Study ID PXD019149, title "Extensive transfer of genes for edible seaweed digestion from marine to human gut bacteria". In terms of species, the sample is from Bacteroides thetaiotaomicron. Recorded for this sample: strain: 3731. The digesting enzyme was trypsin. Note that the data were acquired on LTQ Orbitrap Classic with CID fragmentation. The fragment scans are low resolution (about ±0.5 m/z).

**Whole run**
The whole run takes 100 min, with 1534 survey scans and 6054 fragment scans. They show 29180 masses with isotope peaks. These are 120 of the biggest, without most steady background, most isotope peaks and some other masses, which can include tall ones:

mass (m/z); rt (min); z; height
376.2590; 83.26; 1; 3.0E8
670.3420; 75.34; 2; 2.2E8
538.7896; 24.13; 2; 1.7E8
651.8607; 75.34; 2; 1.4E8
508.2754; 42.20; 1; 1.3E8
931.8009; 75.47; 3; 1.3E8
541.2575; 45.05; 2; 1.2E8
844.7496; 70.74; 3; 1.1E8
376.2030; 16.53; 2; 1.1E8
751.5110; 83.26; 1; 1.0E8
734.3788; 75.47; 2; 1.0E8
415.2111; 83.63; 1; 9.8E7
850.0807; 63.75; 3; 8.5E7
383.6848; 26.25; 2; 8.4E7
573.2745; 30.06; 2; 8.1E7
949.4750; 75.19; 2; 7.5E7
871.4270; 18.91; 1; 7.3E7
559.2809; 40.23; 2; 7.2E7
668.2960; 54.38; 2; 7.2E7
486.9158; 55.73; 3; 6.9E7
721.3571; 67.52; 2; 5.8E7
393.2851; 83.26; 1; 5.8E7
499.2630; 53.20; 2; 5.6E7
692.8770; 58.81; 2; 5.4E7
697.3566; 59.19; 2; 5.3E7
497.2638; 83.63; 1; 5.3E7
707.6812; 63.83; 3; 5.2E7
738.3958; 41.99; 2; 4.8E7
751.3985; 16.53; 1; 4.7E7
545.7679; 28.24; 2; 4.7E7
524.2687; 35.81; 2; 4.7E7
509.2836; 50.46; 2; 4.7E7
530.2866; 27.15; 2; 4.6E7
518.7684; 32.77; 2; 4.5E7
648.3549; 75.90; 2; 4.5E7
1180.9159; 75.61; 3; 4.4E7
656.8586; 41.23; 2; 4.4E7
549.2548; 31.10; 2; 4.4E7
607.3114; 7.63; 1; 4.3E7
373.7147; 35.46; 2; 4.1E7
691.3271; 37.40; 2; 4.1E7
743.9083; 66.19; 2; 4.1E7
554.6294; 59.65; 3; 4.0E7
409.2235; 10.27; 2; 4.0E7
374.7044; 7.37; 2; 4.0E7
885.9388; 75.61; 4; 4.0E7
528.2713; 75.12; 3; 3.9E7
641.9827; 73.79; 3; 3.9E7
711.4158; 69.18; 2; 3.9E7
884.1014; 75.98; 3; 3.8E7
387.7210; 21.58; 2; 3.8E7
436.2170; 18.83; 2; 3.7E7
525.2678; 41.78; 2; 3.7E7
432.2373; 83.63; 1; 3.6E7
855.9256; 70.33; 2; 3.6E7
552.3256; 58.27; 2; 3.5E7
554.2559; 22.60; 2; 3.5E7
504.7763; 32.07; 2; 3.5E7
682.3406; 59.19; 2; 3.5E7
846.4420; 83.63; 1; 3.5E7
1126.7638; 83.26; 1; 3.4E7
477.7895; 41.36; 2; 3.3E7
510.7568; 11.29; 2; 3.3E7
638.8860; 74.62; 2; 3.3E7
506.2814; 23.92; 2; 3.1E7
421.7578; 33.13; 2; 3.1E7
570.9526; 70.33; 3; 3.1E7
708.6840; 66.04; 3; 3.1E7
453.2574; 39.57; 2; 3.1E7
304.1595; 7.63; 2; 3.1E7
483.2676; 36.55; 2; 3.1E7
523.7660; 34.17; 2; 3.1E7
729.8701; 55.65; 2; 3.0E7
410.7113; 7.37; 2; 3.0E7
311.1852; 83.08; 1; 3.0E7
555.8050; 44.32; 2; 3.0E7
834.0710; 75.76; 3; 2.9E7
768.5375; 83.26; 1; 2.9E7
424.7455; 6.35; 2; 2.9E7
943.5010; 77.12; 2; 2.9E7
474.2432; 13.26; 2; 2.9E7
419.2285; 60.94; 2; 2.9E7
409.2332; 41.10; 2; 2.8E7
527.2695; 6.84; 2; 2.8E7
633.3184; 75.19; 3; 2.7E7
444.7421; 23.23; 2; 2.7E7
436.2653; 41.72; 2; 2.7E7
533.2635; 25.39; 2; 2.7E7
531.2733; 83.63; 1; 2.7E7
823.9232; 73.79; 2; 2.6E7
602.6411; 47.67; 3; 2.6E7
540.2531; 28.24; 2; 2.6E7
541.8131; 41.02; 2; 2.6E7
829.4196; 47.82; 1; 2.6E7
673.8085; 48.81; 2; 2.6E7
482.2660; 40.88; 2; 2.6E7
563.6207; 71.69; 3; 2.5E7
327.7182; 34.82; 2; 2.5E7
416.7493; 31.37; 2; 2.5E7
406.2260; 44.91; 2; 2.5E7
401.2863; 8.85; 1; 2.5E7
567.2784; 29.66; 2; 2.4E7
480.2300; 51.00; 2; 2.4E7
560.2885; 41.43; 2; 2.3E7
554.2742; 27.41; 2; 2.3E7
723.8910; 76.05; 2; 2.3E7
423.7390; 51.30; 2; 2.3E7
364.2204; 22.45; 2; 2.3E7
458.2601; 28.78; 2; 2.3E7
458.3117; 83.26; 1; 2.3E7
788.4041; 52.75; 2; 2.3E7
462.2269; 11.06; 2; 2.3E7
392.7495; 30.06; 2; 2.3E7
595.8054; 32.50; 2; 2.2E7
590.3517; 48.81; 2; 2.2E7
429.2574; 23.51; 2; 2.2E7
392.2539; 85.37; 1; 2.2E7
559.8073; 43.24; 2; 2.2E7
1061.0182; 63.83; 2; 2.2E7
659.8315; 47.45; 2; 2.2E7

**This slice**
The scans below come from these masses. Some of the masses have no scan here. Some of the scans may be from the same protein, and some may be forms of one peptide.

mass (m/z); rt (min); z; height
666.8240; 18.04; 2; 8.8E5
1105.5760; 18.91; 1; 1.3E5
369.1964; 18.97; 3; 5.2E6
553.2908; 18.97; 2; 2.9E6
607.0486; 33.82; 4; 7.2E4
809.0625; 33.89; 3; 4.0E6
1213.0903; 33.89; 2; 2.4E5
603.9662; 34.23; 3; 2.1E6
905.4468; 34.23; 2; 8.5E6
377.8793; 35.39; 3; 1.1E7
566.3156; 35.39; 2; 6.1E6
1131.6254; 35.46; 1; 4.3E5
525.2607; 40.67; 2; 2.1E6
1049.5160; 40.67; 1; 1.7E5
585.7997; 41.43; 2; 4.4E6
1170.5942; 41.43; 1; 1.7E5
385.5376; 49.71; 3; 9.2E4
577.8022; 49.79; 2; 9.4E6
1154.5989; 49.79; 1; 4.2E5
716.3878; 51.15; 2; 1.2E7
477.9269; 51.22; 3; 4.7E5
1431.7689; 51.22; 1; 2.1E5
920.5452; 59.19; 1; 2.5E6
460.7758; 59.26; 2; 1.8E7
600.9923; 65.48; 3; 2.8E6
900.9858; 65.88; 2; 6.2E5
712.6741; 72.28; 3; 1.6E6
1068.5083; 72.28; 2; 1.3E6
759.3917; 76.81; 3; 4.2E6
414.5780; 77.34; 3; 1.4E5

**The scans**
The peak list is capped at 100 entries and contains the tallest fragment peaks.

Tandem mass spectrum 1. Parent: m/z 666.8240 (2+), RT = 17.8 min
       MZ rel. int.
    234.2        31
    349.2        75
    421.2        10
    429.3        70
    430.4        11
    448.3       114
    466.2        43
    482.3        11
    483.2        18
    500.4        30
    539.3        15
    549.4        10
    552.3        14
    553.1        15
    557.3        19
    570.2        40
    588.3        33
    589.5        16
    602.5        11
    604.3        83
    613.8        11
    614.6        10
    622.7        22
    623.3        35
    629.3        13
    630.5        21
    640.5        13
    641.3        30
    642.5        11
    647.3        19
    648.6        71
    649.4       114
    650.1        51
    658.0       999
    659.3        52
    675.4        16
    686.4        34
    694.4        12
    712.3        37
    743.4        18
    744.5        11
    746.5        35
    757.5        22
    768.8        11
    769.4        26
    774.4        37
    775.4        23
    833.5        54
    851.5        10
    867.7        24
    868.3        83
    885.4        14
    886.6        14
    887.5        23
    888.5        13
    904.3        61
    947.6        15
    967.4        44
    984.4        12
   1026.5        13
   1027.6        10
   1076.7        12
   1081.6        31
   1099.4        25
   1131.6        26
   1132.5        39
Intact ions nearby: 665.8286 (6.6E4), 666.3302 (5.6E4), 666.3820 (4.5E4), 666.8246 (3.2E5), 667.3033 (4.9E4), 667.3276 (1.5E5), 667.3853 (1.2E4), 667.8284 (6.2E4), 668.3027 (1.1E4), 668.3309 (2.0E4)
Peptide call: QQENSAAGVVDSK
Assignment confidence: firm
Protein: Copper resistance protein NlpE (DW011_25635, A0A0P0F3A9)
Interpreted peaks: 234.2 is y2; 349.2 is y3; 448.3 is y4; 570.2 is b5-NH3; 604.3 is y6; 641.3 is b6-NH3; 642.5 is b6-NH3+i; 658.0 is precursor-H2O²⁺; 712.3 is b7-NH3; 746.5 is y8; 769.4 is b8-NH3; 833.5 is y9; 868.3 is b9-NH3; 967.4 is b10-NH3; 1081.6 is b11-H2O; 1099.4 is b11

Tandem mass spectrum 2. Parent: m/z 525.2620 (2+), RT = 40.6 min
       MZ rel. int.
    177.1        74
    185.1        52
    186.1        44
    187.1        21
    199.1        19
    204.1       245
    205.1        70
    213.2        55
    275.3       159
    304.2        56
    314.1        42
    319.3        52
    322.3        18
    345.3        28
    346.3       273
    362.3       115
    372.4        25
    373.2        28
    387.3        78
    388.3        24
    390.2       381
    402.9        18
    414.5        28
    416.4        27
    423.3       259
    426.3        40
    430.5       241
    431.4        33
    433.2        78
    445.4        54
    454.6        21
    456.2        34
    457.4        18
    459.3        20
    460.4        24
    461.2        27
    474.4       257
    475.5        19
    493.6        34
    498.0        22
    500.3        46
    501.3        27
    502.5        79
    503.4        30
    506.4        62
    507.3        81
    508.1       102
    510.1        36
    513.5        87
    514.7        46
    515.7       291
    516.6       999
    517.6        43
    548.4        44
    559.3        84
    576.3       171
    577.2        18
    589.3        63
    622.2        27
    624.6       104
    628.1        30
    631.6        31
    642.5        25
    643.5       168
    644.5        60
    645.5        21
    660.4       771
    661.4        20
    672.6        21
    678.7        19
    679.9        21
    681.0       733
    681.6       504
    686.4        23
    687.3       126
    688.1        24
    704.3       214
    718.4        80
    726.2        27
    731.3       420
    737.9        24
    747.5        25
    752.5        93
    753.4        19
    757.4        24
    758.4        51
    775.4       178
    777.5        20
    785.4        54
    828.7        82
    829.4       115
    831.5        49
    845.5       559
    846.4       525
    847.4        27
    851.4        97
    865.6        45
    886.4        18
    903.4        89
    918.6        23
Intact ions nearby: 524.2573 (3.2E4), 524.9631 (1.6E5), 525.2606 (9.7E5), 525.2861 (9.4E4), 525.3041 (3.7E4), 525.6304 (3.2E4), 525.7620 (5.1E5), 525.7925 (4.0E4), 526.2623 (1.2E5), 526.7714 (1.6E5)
Peptide call: GFNAWQAAGK
Assignment confidence: firm
Protein: Rhodanese-like domain-containing protein (KHY35_11860, A0A1H7W125)
Interpreted peaks: 177.1 is a2; 204.1 is y2; 275.3 is y3; 319.3 is b3; 346.3 is y4; 362.3 is a4; 373.2 is b4-NH3; 390.2 is b4; 423.3 is y8²⁺; 474.4 is y5; 475.5 is y5+i; 516.6 is precursor-H2O²⁺; 559.3 is b5-NH3; 576.3 is b5; 577.2 is b5+i; 660.4 is y6; 661.4 is y6+i; 686.4 is b6-H2O; 687.3 is b6-NH3; 704.3 is b6; 731.3 is y7; 757.4 is b7-H2O; 758.4 is b7-NH3; 775.4 is b7; 829.4 is b8-NH3; 845.5 is y8; 886.4 is b9-NH3; 903.4 is b9

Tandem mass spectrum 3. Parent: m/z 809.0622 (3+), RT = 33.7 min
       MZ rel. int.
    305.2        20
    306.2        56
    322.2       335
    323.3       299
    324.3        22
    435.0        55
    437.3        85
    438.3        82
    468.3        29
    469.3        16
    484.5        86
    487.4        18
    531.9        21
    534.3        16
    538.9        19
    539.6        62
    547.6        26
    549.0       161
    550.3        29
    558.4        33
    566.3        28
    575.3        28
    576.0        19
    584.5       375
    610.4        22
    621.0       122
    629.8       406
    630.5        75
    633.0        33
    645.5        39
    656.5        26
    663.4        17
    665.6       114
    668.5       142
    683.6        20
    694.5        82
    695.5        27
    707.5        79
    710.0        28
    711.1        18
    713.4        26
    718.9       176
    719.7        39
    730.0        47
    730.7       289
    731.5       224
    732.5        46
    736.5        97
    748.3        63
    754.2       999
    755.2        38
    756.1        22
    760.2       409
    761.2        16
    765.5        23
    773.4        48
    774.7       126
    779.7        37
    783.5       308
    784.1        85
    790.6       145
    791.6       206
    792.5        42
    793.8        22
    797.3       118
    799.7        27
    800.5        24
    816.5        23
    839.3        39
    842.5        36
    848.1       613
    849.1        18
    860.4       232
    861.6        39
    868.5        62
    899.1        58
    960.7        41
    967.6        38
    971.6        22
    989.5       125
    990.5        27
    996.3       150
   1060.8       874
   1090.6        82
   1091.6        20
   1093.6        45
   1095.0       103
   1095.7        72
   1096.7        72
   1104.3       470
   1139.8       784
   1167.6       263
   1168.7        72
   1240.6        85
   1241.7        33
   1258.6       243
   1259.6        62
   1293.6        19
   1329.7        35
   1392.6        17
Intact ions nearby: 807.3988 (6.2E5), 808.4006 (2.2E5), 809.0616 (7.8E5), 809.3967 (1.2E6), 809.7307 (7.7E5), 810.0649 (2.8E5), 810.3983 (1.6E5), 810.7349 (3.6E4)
Peptide call: KSAEAAAPAAVEAPATEEPKAESAE
Assignment confidence: firm
Protein: Large ribosomal subunit protein bL17 (rplQ, Q8A4A3)
Interpreted peaks: 306.2 is y3; 484.5 is b11²⁺; 487.4 is b5; 549.0 is b12²⁺; 558.4 is b6; 584.5 is b13²⁺; 621.0 is y12-H2O²⁺; 629.8 is y12²⁺; 633.0 is b14²⁺; 665.6 is y13²⁺; 668.5 is b15²⁺; 713.4 is y7-H2O; 718.9 is b16²⁺; 730.0 is y14²⁺; 736.5 is b23³⁺; 760.2 is b24³⁺; 774.7 is b17-H2O²⁺; 783.5 is b17²⁺; 797.3 is b9; 848.1 is b18²⁺; 860.4 is y8; 861.6 is y8+i; 868.5 is b10; 899.1 is y18²⁺; 960.7 is b20²⁺; 967.6 is b11; 989.5 is y9; 990.5 is y9+i; 996.3 is b21²⁺; 1060.8 is b22²⁺; 1090.6 is y10; 1091.6 is y10+i; 1095.0 is b23-H2O²⁺; 1104.3 is b23²⁺; 1139.8 is b24²⁺; 1167.6 is b13; 1168.7 is b13+i; 1240.6 is y12-H2O; 1241.7 is y12-H2O+i; 1258.6 is y12; 1259.6 is y12+i; 1329.7 is y13

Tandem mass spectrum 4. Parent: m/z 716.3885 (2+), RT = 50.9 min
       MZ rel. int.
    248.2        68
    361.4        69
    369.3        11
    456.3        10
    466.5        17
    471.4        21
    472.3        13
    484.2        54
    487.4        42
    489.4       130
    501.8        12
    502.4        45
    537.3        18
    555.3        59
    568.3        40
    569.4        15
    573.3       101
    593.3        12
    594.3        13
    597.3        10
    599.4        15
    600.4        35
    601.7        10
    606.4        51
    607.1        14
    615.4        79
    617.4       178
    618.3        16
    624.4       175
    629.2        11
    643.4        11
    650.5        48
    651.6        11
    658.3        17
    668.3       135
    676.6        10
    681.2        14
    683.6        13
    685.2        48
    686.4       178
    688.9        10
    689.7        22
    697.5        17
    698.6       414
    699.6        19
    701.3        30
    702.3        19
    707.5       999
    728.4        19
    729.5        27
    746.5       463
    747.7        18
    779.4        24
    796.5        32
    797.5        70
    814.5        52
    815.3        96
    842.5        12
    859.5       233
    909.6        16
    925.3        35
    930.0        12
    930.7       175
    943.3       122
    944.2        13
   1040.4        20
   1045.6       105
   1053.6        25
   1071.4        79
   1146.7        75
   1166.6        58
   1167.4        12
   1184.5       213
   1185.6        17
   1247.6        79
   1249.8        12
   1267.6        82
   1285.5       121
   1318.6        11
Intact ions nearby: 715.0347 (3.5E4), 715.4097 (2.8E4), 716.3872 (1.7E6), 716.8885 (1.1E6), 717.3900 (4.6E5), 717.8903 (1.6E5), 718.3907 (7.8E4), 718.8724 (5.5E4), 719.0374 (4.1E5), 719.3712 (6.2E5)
Peptide call: TMQQEKILRER
Assignment confidence: good
Protein: Uncharacterized protein (GAN59_13230, A0A6I0S9B6)
Interpreted peaks: 361.4 is b3; 471.4 is b4-H2O; 489.4 is b4; 555.3 is y4-H2O; 573.3 is y4; 668.3 is y5-H2O; 686.4 is y5; 707.5 is precursor-H2O²⁺; 729.5 is b6-NH3; 746.5 is b6; 796.5 is y6-H2O; 797.5 is y6-NH3; 814.5 is y6; 859.5 is b7; 943.3 is y7; 944.2 is y7+i; 1053.6 is y8-H2O

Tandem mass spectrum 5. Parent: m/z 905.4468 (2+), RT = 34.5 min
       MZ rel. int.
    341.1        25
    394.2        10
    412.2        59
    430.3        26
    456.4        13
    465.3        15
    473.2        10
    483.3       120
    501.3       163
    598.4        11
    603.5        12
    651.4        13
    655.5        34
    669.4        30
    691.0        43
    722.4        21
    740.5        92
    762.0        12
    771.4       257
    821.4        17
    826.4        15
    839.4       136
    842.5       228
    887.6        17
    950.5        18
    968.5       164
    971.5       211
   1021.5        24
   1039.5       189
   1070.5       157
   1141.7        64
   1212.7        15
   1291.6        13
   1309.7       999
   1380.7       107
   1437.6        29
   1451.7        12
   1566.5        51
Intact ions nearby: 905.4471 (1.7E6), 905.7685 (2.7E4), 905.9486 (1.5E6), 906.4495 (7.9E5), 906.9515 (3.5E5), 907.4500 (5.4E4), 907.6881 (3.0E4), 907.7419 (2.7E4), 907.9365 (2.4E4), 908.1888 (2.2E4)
Peptide call: SAEAAAPAAVEAPATEEPK
Assignment confidence: firm
Protein: Large ribosomal subunit protein bL17 (rplQ, Q8A4A3)
Interpreted peaks: 341.1 is b4-H2O; 412.2 is b5-H2O; 430.3 is b5; 483.3 is b6-H2O; 501.3 is b6; 655.5 is y13²⁺; 669.4 is b8; 691.0 is y14²⁺; 722.4 is b9-H2O; 740.5 is b9; 771.4 is y7; 839.4 is b10; 842.5 is y8; 950.5 is b11-H2O; 968.5 is b11; 971.5 is y9; 1021.5 is b12-H2O; 1039.5 is b12; 1070.5 is y10; 1141.7 is y11; 1309.7 is y13; 1380.7 is y14; 1437.6 is b16

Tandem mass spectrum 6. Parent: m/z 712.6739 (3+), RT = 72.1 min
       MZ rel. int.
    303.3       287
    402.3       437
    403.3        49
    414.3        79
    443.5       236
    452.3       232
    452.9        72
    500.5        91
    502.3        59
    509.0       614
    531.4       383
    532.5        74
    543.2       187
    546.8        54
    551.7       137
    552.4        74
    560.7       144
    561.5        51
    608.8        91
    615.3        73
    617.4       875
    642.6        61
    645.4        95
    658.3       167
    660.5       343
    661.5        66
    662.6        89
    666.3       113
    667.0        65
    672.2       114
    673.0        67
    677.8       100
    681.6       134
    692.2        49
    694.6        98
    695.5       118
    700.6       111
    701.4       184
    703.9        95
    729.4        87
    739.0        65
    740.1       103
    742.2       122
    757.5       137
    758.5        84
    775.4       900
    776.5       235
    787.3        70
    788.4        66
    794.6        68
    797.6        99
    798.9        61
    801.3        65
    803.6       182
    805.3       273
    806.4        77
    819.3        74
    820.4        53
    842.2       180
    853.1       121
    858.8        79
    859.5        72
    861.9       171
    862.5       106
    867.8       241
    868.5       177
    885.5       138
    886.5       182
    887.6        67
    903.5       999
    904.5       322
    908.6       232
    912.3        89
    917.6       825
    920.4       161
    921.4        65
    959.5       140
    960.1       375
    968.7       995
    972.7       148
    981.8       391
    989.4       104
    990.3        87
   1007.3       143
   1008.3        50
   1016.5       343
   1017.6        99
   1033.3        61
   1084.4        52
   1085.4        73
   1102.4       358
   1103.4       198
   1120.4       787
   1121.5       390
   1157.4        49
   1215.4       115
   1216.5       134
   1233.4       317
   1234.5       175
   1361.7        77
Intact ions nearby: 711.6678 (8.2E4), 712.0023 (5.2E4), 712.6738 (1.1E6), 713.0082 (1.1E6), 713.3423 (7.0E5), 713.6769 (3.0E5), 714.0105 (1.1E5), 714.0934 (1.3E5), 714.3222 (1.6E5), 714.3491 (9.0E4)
Peptide call: TVNVEDFDSIIQDEEVQR
Assignment confidence: firm
Protein: Rhodanese-like domain-containing protein (KHY35_11860, A0A1H7W125)
Interpreted peaks: 303.3 is y2; 402.3 is y3; 403.3 is y3+i; 414.3 is b4; 452.3 is y7²⁺; 509.0 is y8²⁺; 531.4 is y4; 532.5 is y4+i; 543.2 is b5; 560.7 is b10²⁺; 617.4 is b11²⁺; 658.3 is b6; 660.5 is y5; 661.5 is y5+i; 666.3 is y11²⁺; 681.6 is b12²⁺; 739.0 is b13²⁺; 740.1 is y12²⁺; 775.4 is y6; 776.5 is y6+i; 787.3 is b7-H2O; 794.6 is b14-H2O²⁺; 797.6 is y13²⁺; 803.6 is b14²⁺; 805.3 is b7; 806.4 is b7+i; 861.9 is y14²⁺; 867.8 is b15²⁺; 885.5 is y7-H2O; 886.5 is y7-NH3; 887.6 is y7-NH3+i; 903.5 is y7; 904.5 is y7+i; 908.6 is b16-H2O²⁺; 917.6 is b16²⁺; 920.4 is b8; 921.4 is b8+i; 968.7 is y16²⁺; 972.7 is b17-H2O²⁺; 981.8 is b17²⁺; 1007.3 is b9; 1008.3 is b9+i; 1016.5 is y8; 1017.6 is y8+i; 1120.4 is b10; 1121.5 is b10+i; 1233.4 is b11; 1234.5 is b11+i; 1361.7 is b12

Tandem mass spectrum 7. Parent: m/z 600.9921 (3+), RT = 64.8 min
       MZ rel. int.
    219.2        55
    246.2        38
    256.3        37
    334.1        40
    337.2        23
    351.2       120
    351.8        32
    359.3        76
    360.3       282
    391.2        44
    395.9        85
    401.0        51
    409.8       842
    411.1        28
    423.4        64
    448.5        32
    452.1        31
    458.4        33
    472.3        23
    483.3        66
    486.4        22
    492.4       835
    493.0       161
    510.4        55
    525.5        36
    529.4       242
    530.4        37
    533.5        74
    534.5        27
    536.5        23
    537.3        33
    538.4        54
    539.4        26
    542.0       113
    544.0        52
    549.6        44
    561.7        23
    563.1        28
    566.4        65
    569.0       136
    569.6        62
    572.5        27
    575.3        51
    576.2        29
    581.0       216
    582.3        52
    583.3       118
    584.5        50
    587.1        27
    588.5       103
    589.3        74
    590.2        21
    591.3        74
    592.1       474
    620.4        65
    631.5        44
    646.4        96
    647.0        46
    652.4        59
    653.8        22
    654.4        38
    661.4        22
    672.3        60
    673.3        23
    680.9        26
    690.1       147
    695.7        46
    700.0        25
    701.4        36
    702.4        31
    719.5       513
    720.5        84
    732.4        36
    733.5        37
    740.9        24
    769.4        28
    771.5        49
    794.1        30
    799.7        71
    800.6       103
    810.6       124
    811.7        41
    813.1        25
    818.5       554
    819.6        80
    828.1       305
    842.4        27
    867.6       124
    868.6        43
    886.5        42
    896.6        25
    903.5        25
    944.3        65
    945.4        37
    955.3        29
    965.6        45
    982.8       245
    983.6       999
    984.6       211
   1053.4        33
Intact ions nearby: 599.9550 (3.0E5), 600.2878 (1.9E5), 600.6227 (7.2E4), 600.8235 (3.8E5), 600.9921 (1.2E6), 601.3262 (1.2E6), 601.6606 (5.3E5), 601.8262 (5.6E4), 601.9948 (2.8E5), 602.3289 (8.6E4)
Peptide call: GHAVPASVVPSFAASYLK
Assignment confidence: firm
Protein: Protein of uncharacterized function (DUF2874) (ERS852557_00807, A0A174NNV5)
Interpreted peaks: 360.3 is b8²⁺; 409.8 is b9²⁺; 423.4 is y3; 492.4 is y9²⁺; 510.4 is y4; 542.0 is y10²⁺; 620.4 is b7; 646.4 is b14²⁺; 652.4 is y6; 690.1 is b15²⁺; 719.5 is b8; 720.5 is b8+i; 800.6 is b9-H2O; 818.5 is b9; 819.6 is b9+i; 828.1 is b17²⁺; 886.5 is y8; 983.6 is y9; 984.6 is y9+i

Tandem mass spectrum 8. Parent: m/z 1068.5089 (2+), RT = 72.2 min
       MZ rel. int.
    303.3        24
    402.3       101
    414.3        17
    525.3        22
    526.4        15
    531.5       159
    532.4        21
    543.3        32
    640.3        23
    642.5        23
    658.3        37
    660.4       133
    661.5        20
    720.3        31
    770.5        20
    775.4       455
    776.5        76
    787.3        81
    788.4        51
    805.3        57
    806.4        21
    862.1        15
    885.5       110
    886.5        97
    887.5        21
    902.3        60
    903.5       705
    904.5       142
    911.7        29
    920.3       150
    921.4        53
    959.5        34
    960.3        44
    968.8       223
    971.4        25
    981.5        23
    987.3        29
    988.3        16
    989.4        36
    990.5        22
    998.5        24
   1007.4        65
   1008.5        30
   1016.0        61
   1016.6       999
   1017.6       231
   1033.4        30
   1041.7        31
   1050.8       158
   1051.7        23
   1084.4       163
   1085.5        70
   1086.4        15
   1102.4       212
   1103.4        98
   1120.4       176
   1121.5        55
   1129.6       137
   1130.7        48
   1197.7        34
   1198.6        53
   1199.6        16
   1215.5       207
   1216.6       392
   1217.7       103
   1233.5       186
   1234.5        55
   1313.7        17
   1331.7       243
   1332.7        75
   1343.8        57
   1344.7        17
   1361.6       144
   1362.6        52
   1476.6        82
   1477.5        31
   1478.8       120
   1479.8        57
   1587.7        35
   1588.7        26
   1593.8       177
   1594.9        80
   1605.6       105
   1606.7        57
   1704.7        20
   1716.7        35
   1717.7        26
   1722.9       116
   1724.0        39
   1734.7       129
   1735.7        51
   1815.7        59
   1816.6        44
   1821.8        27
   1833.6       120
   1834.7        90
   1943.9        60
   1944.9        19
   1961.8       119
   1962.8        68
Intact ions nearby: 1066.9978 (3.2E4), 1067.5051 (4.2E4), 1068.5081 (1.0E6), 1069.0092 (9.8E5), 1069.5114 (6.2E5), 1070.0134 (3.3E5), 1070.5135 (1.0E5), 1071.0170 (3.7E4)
The same neutral mass as scan 6, in a different charge state and at about the same time. The peaks in common include that scan's y2, y3, y4, y5, y6, y7, y8 and y16²⁺.
Peptide call: TVNVEDFDSIIQDEEVQR
Assignment confidence: firm
Protein: Rhodanese-like domain-containing protein (KHY35_11860, A0A1H7W125)
Interpreted peaks: 303.3 is y2; 402.3 is y3; 414.3 is b4; 525.3 is b5-H2O; 531.5 is y4; 532.4 is y4+i; 543.3 is b5; 640.3 is b6-H2O; 642.5 is y5-H2O; 658.3 is b6; 660.4 is y5; 661.5 is y5+i; 775.4 is y6; 776.5 is y6+i; 787.3 is b7-H2O; 805.3 is b7; 806.4 is b7+i; 885.5 is y7-H2O; 902.3 is b8-H2O; 903.5 is y7; 904.5 is y7+i; 911.7 is y15²⁺; 920.3 is b8; 921.4 is b8+i; 968.8 is y16²⁺; 989.4 is b9-H2O; 998.5 is y8-H2O; 1007.4 is b9; 1008.5 is b9+i; 1016.6 is y8; 1017.6 is y8+i; 1102.4 is b10-H2O; 1103.4 is b10-H2O+i; 1120.4 is b10; 1121.5 is b10+i; 1129.6 is y9; 1130.7 is y9+i; 1198.6 is y10-H2O; 1215.5 is b11-H2O; 1216.6 is y10; 1217.7 is y10+i; 1233.5 is b11; 1234.5 is b11+i; 1313.7 is y11-H2O; 1331.7 is y11; 1332.7 is y11+i; 1343.8 is b12-H2O; 1361.6 is b12; 1362.6 is b12+i; 1476.6 is b13; 1477.5 is b13+i; 1478.8 is y12; 1479.8 is y12+i; 1587.7 is b14-H2O; 1593.8 is y13; 1594.9 is y13+i; 1605.6 is b14; 1606.7 is b14+i; 1704.7 is y14-H2O; 1716.7 is b15-H2O; 1722.9 is y14; 1724.0 is y14+i; 1734.7 is b15; 1735.7 is b15+i; 1815.7 is b16-H2O; 1816.6 is b16-H2O+i; 1821.8 is y15; 1833.6 is b16; 1834.7 is b16+i; 1943.9 is b17-H2O; 1961.8 is b17; 1962.8 is b17+i

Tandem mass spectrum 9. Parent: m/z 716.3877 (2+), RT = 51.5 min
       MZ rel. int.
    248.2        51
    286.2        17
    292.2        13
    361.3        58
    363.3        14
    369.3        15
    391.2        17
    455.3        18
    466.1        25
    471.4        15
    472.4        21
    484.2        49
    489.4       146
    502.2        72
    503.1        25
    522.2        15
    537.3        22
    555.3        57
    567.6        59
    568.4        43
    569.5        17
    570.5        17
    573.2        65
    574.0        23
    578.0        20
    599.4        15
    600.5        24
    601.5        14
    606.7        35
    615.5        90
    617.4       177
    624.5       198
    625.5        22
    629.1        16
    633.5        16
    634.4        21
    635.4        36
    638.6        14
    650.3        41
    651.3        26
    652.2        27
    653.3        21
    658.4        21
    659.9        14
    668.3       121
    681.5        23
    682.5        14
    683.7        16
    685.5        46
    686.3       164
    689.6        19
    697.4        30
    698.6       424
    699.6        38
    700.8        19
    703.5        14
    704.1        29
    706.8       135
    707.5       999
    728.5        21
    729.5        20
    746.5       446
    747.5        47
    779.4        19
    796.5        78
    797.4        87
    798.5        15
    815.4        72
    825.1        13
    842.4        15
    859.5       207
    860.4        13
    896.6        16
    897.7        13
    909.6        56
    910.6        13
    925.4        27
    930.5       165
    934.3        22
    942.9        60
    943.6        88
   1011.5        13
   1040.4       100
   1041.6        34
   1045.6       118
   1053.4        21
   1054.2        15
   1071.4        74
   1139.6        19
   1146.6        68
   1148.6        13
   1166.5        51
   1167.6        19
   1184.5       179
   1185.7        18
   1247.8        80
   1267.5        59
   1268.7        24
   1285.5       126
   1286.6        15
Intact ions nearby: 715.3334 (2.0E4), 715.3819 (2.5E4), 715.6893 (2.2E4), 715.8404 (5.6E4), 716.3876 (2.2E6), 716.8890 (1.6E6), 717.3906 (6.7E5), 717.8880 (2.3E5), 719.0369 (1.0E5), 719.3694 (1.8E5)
Peptide call: TMQQEKILRER
Assignment confidence: speculative
Protein: Uncharacterized protein (GAN59_13230, A0A6I0S9B6), if the peptide is right
Interpreted peaks: 361.3 is b3; 489.4 is b4; 555.3 is y4-H2O; 573.2 is y4; 574.0 is y4+i; 668.3 is y5-H2O; 686.3 is y5; 707.5 is precursor-H2O²⁺; 746.5 is b6; 747.5 is b6+i; 796.5 is y6-H2O; 797.4 is y6-NH3; 798.5 is y6-NH3+i; 859.5 is b7; 860.4 is b7+i; 943.6 is y7

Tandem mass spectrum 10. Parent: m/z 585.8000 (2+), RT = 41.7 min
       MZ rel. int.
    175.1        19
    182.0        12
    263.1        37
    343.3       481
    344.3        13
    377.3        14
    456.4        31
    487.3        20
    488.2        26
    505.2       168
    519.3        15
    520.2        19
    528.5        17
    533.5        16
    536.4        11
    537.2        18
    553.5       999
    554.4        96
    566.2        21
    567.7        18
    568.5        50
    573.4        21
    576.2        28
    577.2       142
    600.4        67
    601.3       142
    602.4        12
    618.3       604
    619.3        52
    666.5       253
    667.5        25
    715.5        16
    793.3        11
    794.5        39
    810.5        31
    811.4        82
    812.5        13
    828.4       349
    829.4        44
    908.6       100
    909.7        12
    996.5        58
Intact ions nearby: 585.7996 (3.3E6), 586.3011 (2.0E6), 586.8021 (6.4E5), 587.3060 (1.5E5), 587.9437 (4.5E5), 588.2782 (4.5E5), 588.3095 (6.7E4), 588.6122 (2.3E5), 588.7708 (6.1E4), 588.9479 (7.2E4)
Peptide call: DM(ox)NQLPLPAR
Assignment confidence: firm
Protein: Protein of uncharacterized function (DUF2874) (ERS852557_00807, A0A174NNV5)
Interpreted peaks: 263.1 is b2; 343.3 is y3; 456.4 is y4; 488.2 is b4-NH3; 505.2 is b4; 553.5 is y5; 554.4 is y5+i; 600.4 is b5-H2O; 601.3 is b5-NH3; 602.4 is b5-NH3+i; 618.3 is b5; 619.3 is b5+i; 666.5 is y6; 667.5 is y6+i; 794.5 is y7; 810.5 is b7-H2O; 811.4 is b7-NH3; 812.5 is b7-NH3+i; 828.4 is b7; 829.4 is b7+i; 908.6 is y8; 909.7 is y8+i; 996.5 is b9

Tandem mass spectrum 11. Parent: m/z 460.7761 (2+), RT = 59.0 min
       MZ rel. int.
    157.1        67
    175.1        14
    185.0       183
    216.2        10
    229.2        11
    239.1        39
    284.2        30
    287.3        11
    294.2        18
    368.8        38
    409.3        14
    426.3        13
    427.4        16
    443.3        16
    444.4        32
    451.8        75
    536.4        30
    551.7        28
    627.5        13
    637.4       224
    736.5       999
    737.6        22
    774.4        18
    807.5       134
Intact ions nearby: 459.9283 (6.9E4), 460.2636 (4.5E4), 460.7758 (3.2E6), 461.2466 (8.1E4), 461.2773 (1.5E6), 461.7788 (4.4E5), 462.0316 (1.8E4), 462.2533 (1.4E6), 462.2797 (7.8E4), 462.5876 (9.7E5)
Peptide call: IAVTELFK
Assignment confidence: firm
Protein: Large ribosomal subunit protein bL17 (rplQ, Q8A4A3)
Interpreted peaks: 157.1 is a2; 185.0 is b2; 284.2 is b3; 294.2 is y2; 368.8 is y6²⁺; 451.8 is precursor-H2O²⁺; 536.4 is y4; 637.4 is y5; 736.5 is y6; 737.6 is y6+i; 774.4 is b7; 807.5 is y7

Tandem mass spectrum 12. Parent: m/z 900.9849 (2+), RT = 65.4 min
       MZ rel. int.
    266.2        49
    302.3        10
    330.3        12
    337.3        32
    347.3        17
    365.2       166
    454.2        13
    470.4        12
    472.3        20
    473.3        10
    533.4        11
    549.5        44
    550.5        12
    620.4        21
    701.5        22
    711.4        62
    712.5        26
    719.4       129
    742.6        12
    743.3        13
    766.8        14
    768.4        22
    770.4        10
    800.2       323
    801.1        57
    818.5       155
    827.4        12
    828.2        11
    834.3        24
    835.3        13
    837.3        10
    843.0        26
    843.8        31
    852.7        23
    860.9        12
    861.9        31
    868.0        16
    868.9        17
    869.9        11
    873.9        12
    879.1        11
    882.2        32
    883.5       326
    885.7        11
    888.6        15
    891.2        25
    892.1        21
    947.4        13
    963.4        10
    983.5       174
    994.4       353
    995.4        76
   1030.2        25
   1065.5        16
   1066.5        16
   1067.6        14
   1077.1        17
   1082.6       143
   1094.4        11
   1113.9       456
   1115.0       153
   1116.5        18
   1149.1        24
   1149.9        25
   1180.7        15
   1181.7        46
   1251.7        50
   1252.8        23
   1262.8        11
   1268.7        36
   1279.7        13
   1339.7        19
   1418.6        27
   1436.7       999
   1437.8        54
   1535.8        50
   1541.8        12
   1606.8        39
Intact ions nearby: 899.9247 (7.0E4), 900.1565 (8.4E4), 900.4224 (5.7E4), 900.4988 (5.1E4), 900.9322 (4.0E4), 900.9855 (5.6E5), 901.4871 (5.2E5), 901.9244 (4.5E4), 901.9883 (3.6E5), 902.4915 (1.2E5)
The same neutral mass as scan 7, at another charge. The peaks in common include that scan's b7, b8, b9 and y9.
Peptide call: GHAVPASVVPSFAASYLK
Assignment confidence: firm
Protein: Protein of uncharacterized function (DUF2874) (ERS852557_00807, A0A174NNV5)
Interpreted peaks: 266.2 is b3; 337.3 is a4; 365.2 is b4; 620.4 is b7; 701.5 is b8-H2O; 719.4 is b8; 768.4 is y15²⁺; 818.5 is b9; 983.5 is y9; 1082.6 is y10; 1181.7 is y11; 1251.7 is y12-NH3; 1252.8 is y12-NH3+i; 1268.7 is y12; 1436.7 is y14; 1437.8 is y14+i; 1535.8 is y15; 1541.8 is b16; 1606.8 is y16

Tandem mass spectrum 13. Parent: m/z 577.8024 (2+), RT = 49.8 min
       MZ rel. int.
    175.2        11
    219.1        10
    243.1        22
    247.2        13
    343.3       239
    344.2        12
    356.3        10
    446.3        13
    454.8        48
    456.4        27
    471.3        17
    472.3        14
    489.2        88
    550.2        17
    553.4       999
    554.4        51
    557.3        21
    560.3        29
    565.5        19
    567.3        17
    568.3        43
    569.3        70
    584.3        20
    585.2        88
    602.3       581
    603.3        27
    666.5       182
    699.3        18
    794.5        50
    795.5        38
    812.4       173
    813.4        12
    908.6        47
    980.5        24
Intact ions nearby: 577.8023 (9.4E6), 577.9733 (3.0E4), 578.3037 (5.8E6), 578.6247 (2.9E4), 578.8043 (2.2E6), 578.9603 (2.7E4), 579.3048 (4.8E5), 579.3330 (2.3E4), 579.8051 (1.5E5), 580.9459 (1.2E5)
Compared with scan 10, this peptide measures about 16.00 Da lighter. The peaks in common include that scan's y3, y4, y5, y6, y7 and y8. Moved by the same mass: scan 10's b2 to 247.2, b4 to 489.2, b5 to 602.3, b7 to 812.4, b9 to 980.5.
Peptide call: DMNQLPLPAR
Assignment confidence: firm
Protein: Protein of uncharacterized function (DUF2874) (ERS852557_00807, A0A174NNV5)
Interpreted peaks: 175.2 is y1; 219.1 is a2; 247.2 is b2; 343.3 is y3; 454.8 is y8²⁺; 456.4 is y4; 489.2 is b4; 553.4 is y5; 554.4 is y5+i; 584.3 is b5-H2O; 585.2 is b5-NH3; 602.3 is b5; 603.3 is b5+i; 666.5 is y6; 794.5 is y7; 812.4 is b7; 813.4 is b7+i; 908.6 is y8; 980.5 is b9

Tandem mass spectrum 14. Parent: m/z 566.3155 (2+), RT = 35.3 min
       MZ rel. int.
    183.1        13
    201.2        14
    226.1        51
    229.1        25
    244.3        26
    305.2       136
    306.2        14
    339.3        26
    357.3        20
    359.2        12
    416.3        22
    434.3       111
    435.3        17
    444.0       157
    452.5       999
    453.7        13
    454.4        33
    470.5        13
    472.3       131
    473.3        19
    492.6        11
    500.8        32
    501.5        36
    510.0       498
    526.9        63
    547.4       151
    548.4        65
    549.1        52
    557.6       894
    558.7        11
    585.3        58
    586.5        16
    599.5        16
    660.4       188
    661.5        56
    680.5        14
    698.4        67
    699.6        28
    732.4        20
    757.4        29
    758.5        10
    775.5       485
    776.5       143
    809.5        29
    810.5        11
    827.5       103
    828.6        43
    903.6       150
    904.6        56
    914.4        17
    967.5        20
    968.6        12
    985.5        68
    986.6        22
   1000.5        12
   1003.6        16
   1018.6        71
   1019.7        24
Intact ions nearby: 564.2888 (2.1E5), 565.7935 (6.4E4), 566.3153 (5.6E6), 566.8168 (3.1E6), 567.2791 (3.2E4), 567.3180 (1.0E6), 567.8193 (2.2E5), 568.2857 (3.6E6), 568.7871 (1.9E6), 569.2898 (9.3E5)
Peptide call: IDKDLLESAK
Assignment confidence: firm
Protein: Protein of uncharacterized function (DUF2874) (ERS852557_00807, A0A174NNV5)
Interpreted peaks: 229.1 is b2; 305.2 is y3; 339.3 is b3-H2O; 416.3 is y4-H2O; 434.3 is y4; 435.3 is y4+i; 452.5 is y8²⁺; 454.4 is b4-H2O; 472.3 is b4; 473.3 is b4+i; 500.8 is y9-H2O²⁺; 510.0 is y9²⁺; 547.4 is y5; 548.4 is y5+i; 557.6 is precursor-H2O²⁺; 585.3 is b5; 586.5 is b5+i; 660.4 is y6; 661.5 is y6+i; 698.4 is b6; 699.6 is b6+i; 757.4 is y7-H2O; 775.5 is y7; 776.5 is y7+i; 809.5 is b7-H2O; 827.5 is b7; 828.6 is b7+i; 903.6 is y8; 904.6 is y8+i; 967.5 is b9-H2O; 985.5 is b9; 986.6 is b9+i; 1018.6 is y9; 1019.7 is y9+i

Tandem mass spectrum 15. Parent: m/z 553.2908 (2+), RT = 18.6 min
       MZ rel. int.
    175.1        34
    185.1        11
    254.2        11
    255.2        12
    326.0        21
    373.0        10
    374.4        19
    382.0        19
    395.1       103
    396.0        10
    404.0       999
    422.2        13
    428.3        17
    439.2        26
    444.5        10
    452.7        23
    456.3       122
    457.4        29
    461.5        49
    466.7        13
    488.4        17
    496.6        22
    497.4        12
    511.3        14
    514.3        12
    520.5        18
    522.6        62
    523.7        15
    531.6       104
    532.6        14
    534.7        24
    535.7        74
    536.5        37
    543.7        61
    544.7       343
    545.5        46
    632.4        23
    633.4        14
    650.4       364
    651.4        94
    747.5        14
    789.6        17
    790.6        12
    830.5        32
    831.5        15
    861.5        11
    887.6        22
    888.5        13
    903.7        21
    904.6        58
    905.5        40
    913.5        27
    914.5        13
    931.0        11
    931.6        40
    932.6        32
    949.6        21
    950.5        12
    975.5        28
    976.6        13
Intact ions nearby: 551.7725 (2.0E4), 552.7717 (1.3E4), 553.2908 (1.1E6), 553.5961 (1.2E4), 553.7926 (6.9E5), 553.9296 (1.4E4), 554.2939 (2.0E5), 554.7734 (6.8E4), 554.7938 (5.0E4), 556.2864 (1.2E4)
Peptide call: IADRPGGYTR
Assignment confidence: firm
Protein: Large ribosomal subunit protein bL17 (rplQ, Q8A4A3)
Interpreted peaks: 175.1 is y1; 395.1 is y7-H2O²⁺; 404.0 is y7²⁺; 456.3 is b4; 457.4 is b4+i; 461.5 is y8²⁺; 544.7 is precursor-H2O²⁺; 632.4 is y6-H2O; 650.4 is y6; 651.4 is y6+i; 830.5 is b8; 831.5 is b8+i; 904.6 is y8-NH3; 905.5 is y8-NH3+i; 913.5 is b9-H2O; 931.6 is b9; 975.5 is y9-NH3; 976.6 is y9-NH3+i

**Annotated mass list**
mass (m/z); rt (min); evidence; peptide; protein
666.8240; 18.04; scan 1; QQENSAAGVVDSK; Copper resistance protein NlpE (A0A0P0F3A9)
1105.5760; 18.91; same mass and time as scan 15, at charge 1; IADRPGGYTR; rplQ
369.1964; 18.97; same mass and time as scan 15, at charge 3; IADRPGGYTR; rplQ
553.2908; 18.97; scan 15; IADRPGGYTR; rplQ
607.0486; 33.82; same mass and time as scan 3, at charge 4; KSAEAAAPAAVEAPATEEPKAESAE; rplQ
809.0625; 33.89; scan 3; KSAEAAAPAAVEAPATEEPKAESAE; rplQ
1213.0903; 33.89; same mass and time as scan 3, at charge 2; KSAEAAAPAAVEAPATEEPKAESAE; rplQ
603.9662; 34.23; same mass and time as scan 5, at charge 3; SAEAAAPAAVEAPATEEPK; rplQ
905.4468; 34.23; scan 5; SAEAAAPAAVEAPATEEPK; rplQ
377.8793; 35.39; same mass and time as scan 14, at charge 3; IDKDLLESAK; Protein of uncharacterized function (DUF2874) (A0A174NNV5)
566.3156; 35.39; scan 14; IDKDLLESAK; Protein of uncharacterized function (DUF2874) (A0A174NNV5)
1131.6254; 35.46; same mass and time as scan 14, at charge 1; IDKDLLESAK; Protein of uncharacterized function (DUF2874) (A0A174NNV5)
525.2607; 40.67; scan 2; GFNAWQAAGK; Rhodanese-like domain-containing protein (A0A1H7W125)
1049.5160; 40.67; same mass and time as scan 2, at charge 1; GFNAWQAAGK; Rhodanese-like domain-containing protein (A0A1H7W125)
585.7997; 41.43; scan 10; DM(ox)NQLPLPAR; Protein of uncharacterized function (DUF2874) (A0A174NNV5)
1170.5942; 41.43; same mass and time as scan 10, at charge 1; DM(ox)NQLPLPAR; Protein of uncharacterized function (DUF2874) (A0A174NNV5)
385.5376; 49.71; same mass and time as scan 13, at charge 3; DMNQLPLPAR; Protein of uncharacterized function (DUF2874) (A0A174NNV5)
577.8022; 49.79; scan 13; DMNQLPLPAR; Protein of uncharacterized function (DUF2874) (A0A174NNV5)
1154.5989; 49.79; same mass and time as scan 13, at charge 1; DMNQLPLPAR; Protein of uncharacterized function (DUF2874) (A0A174NNV5)
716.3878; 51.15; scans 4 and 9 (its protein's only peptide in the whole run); TMQQEKILRER; Uncharacterized protein (A0A6I0S9B6) (rests on one peptide)
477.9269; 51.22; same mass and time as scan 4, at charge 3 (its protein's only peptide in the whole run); TMQQEKILRER; Uncharacterized protein (A0A6I0S9B6) (rests on one peptide)
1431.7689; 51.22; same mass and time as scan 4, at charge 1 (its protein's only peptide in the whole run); TMQQEKILRER; Uncharacterized protein (A0A6I0S9B6) (rests on one peptide)
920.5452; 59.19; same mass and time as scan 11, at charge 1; IAVTELFK; rplQ
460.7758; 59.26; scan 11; IAVTELFK; rplQ
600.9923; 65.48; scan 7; GHAVPASVVPSFAASYLK; Protein of uncharacterized function (DUF2874) (A0A174NNV5)
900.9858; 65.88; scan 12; GHAVPASVVPSFAASYLK; Protein of uncharacterized function (DUF2874) (A0A174NNV5)
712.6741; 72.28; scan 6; TVNVEDFDSIIQDEEVQR; Rhodanese-like domain-containing protein (A0A1H7W125)
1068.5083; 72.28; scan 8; TVNVEDFDSIIQDEEVQR; Rhodanese-like domain-containing protein (A0A1H7W125)
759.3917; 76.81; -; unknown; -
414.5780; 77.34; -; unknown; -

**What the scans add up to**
- Scans 2, 6 and 8: 2 peptides of Rhodanese-like domain-containing protein (KHY35_11860, A0A1H7W125). These scans cover residues 29-46 and 117-126 of its 130 residues.
- Scans 3, 5, 11 and 15: 4 peptides of Large ribosomal subunit protein bL17 (rplQ, Q8A4A3). These scans cover residues 74-81, 87-96 and 139-163 of its 163 residues.
- Scans 7, 10, 12, 13 and 14: 3 peptides of Protein of uncharacterized function (DUF2874) (ERS852557_00807, A0A174NNV5). These scans cover residues 27-36, 53-62 and 89-106 of its 147 residues.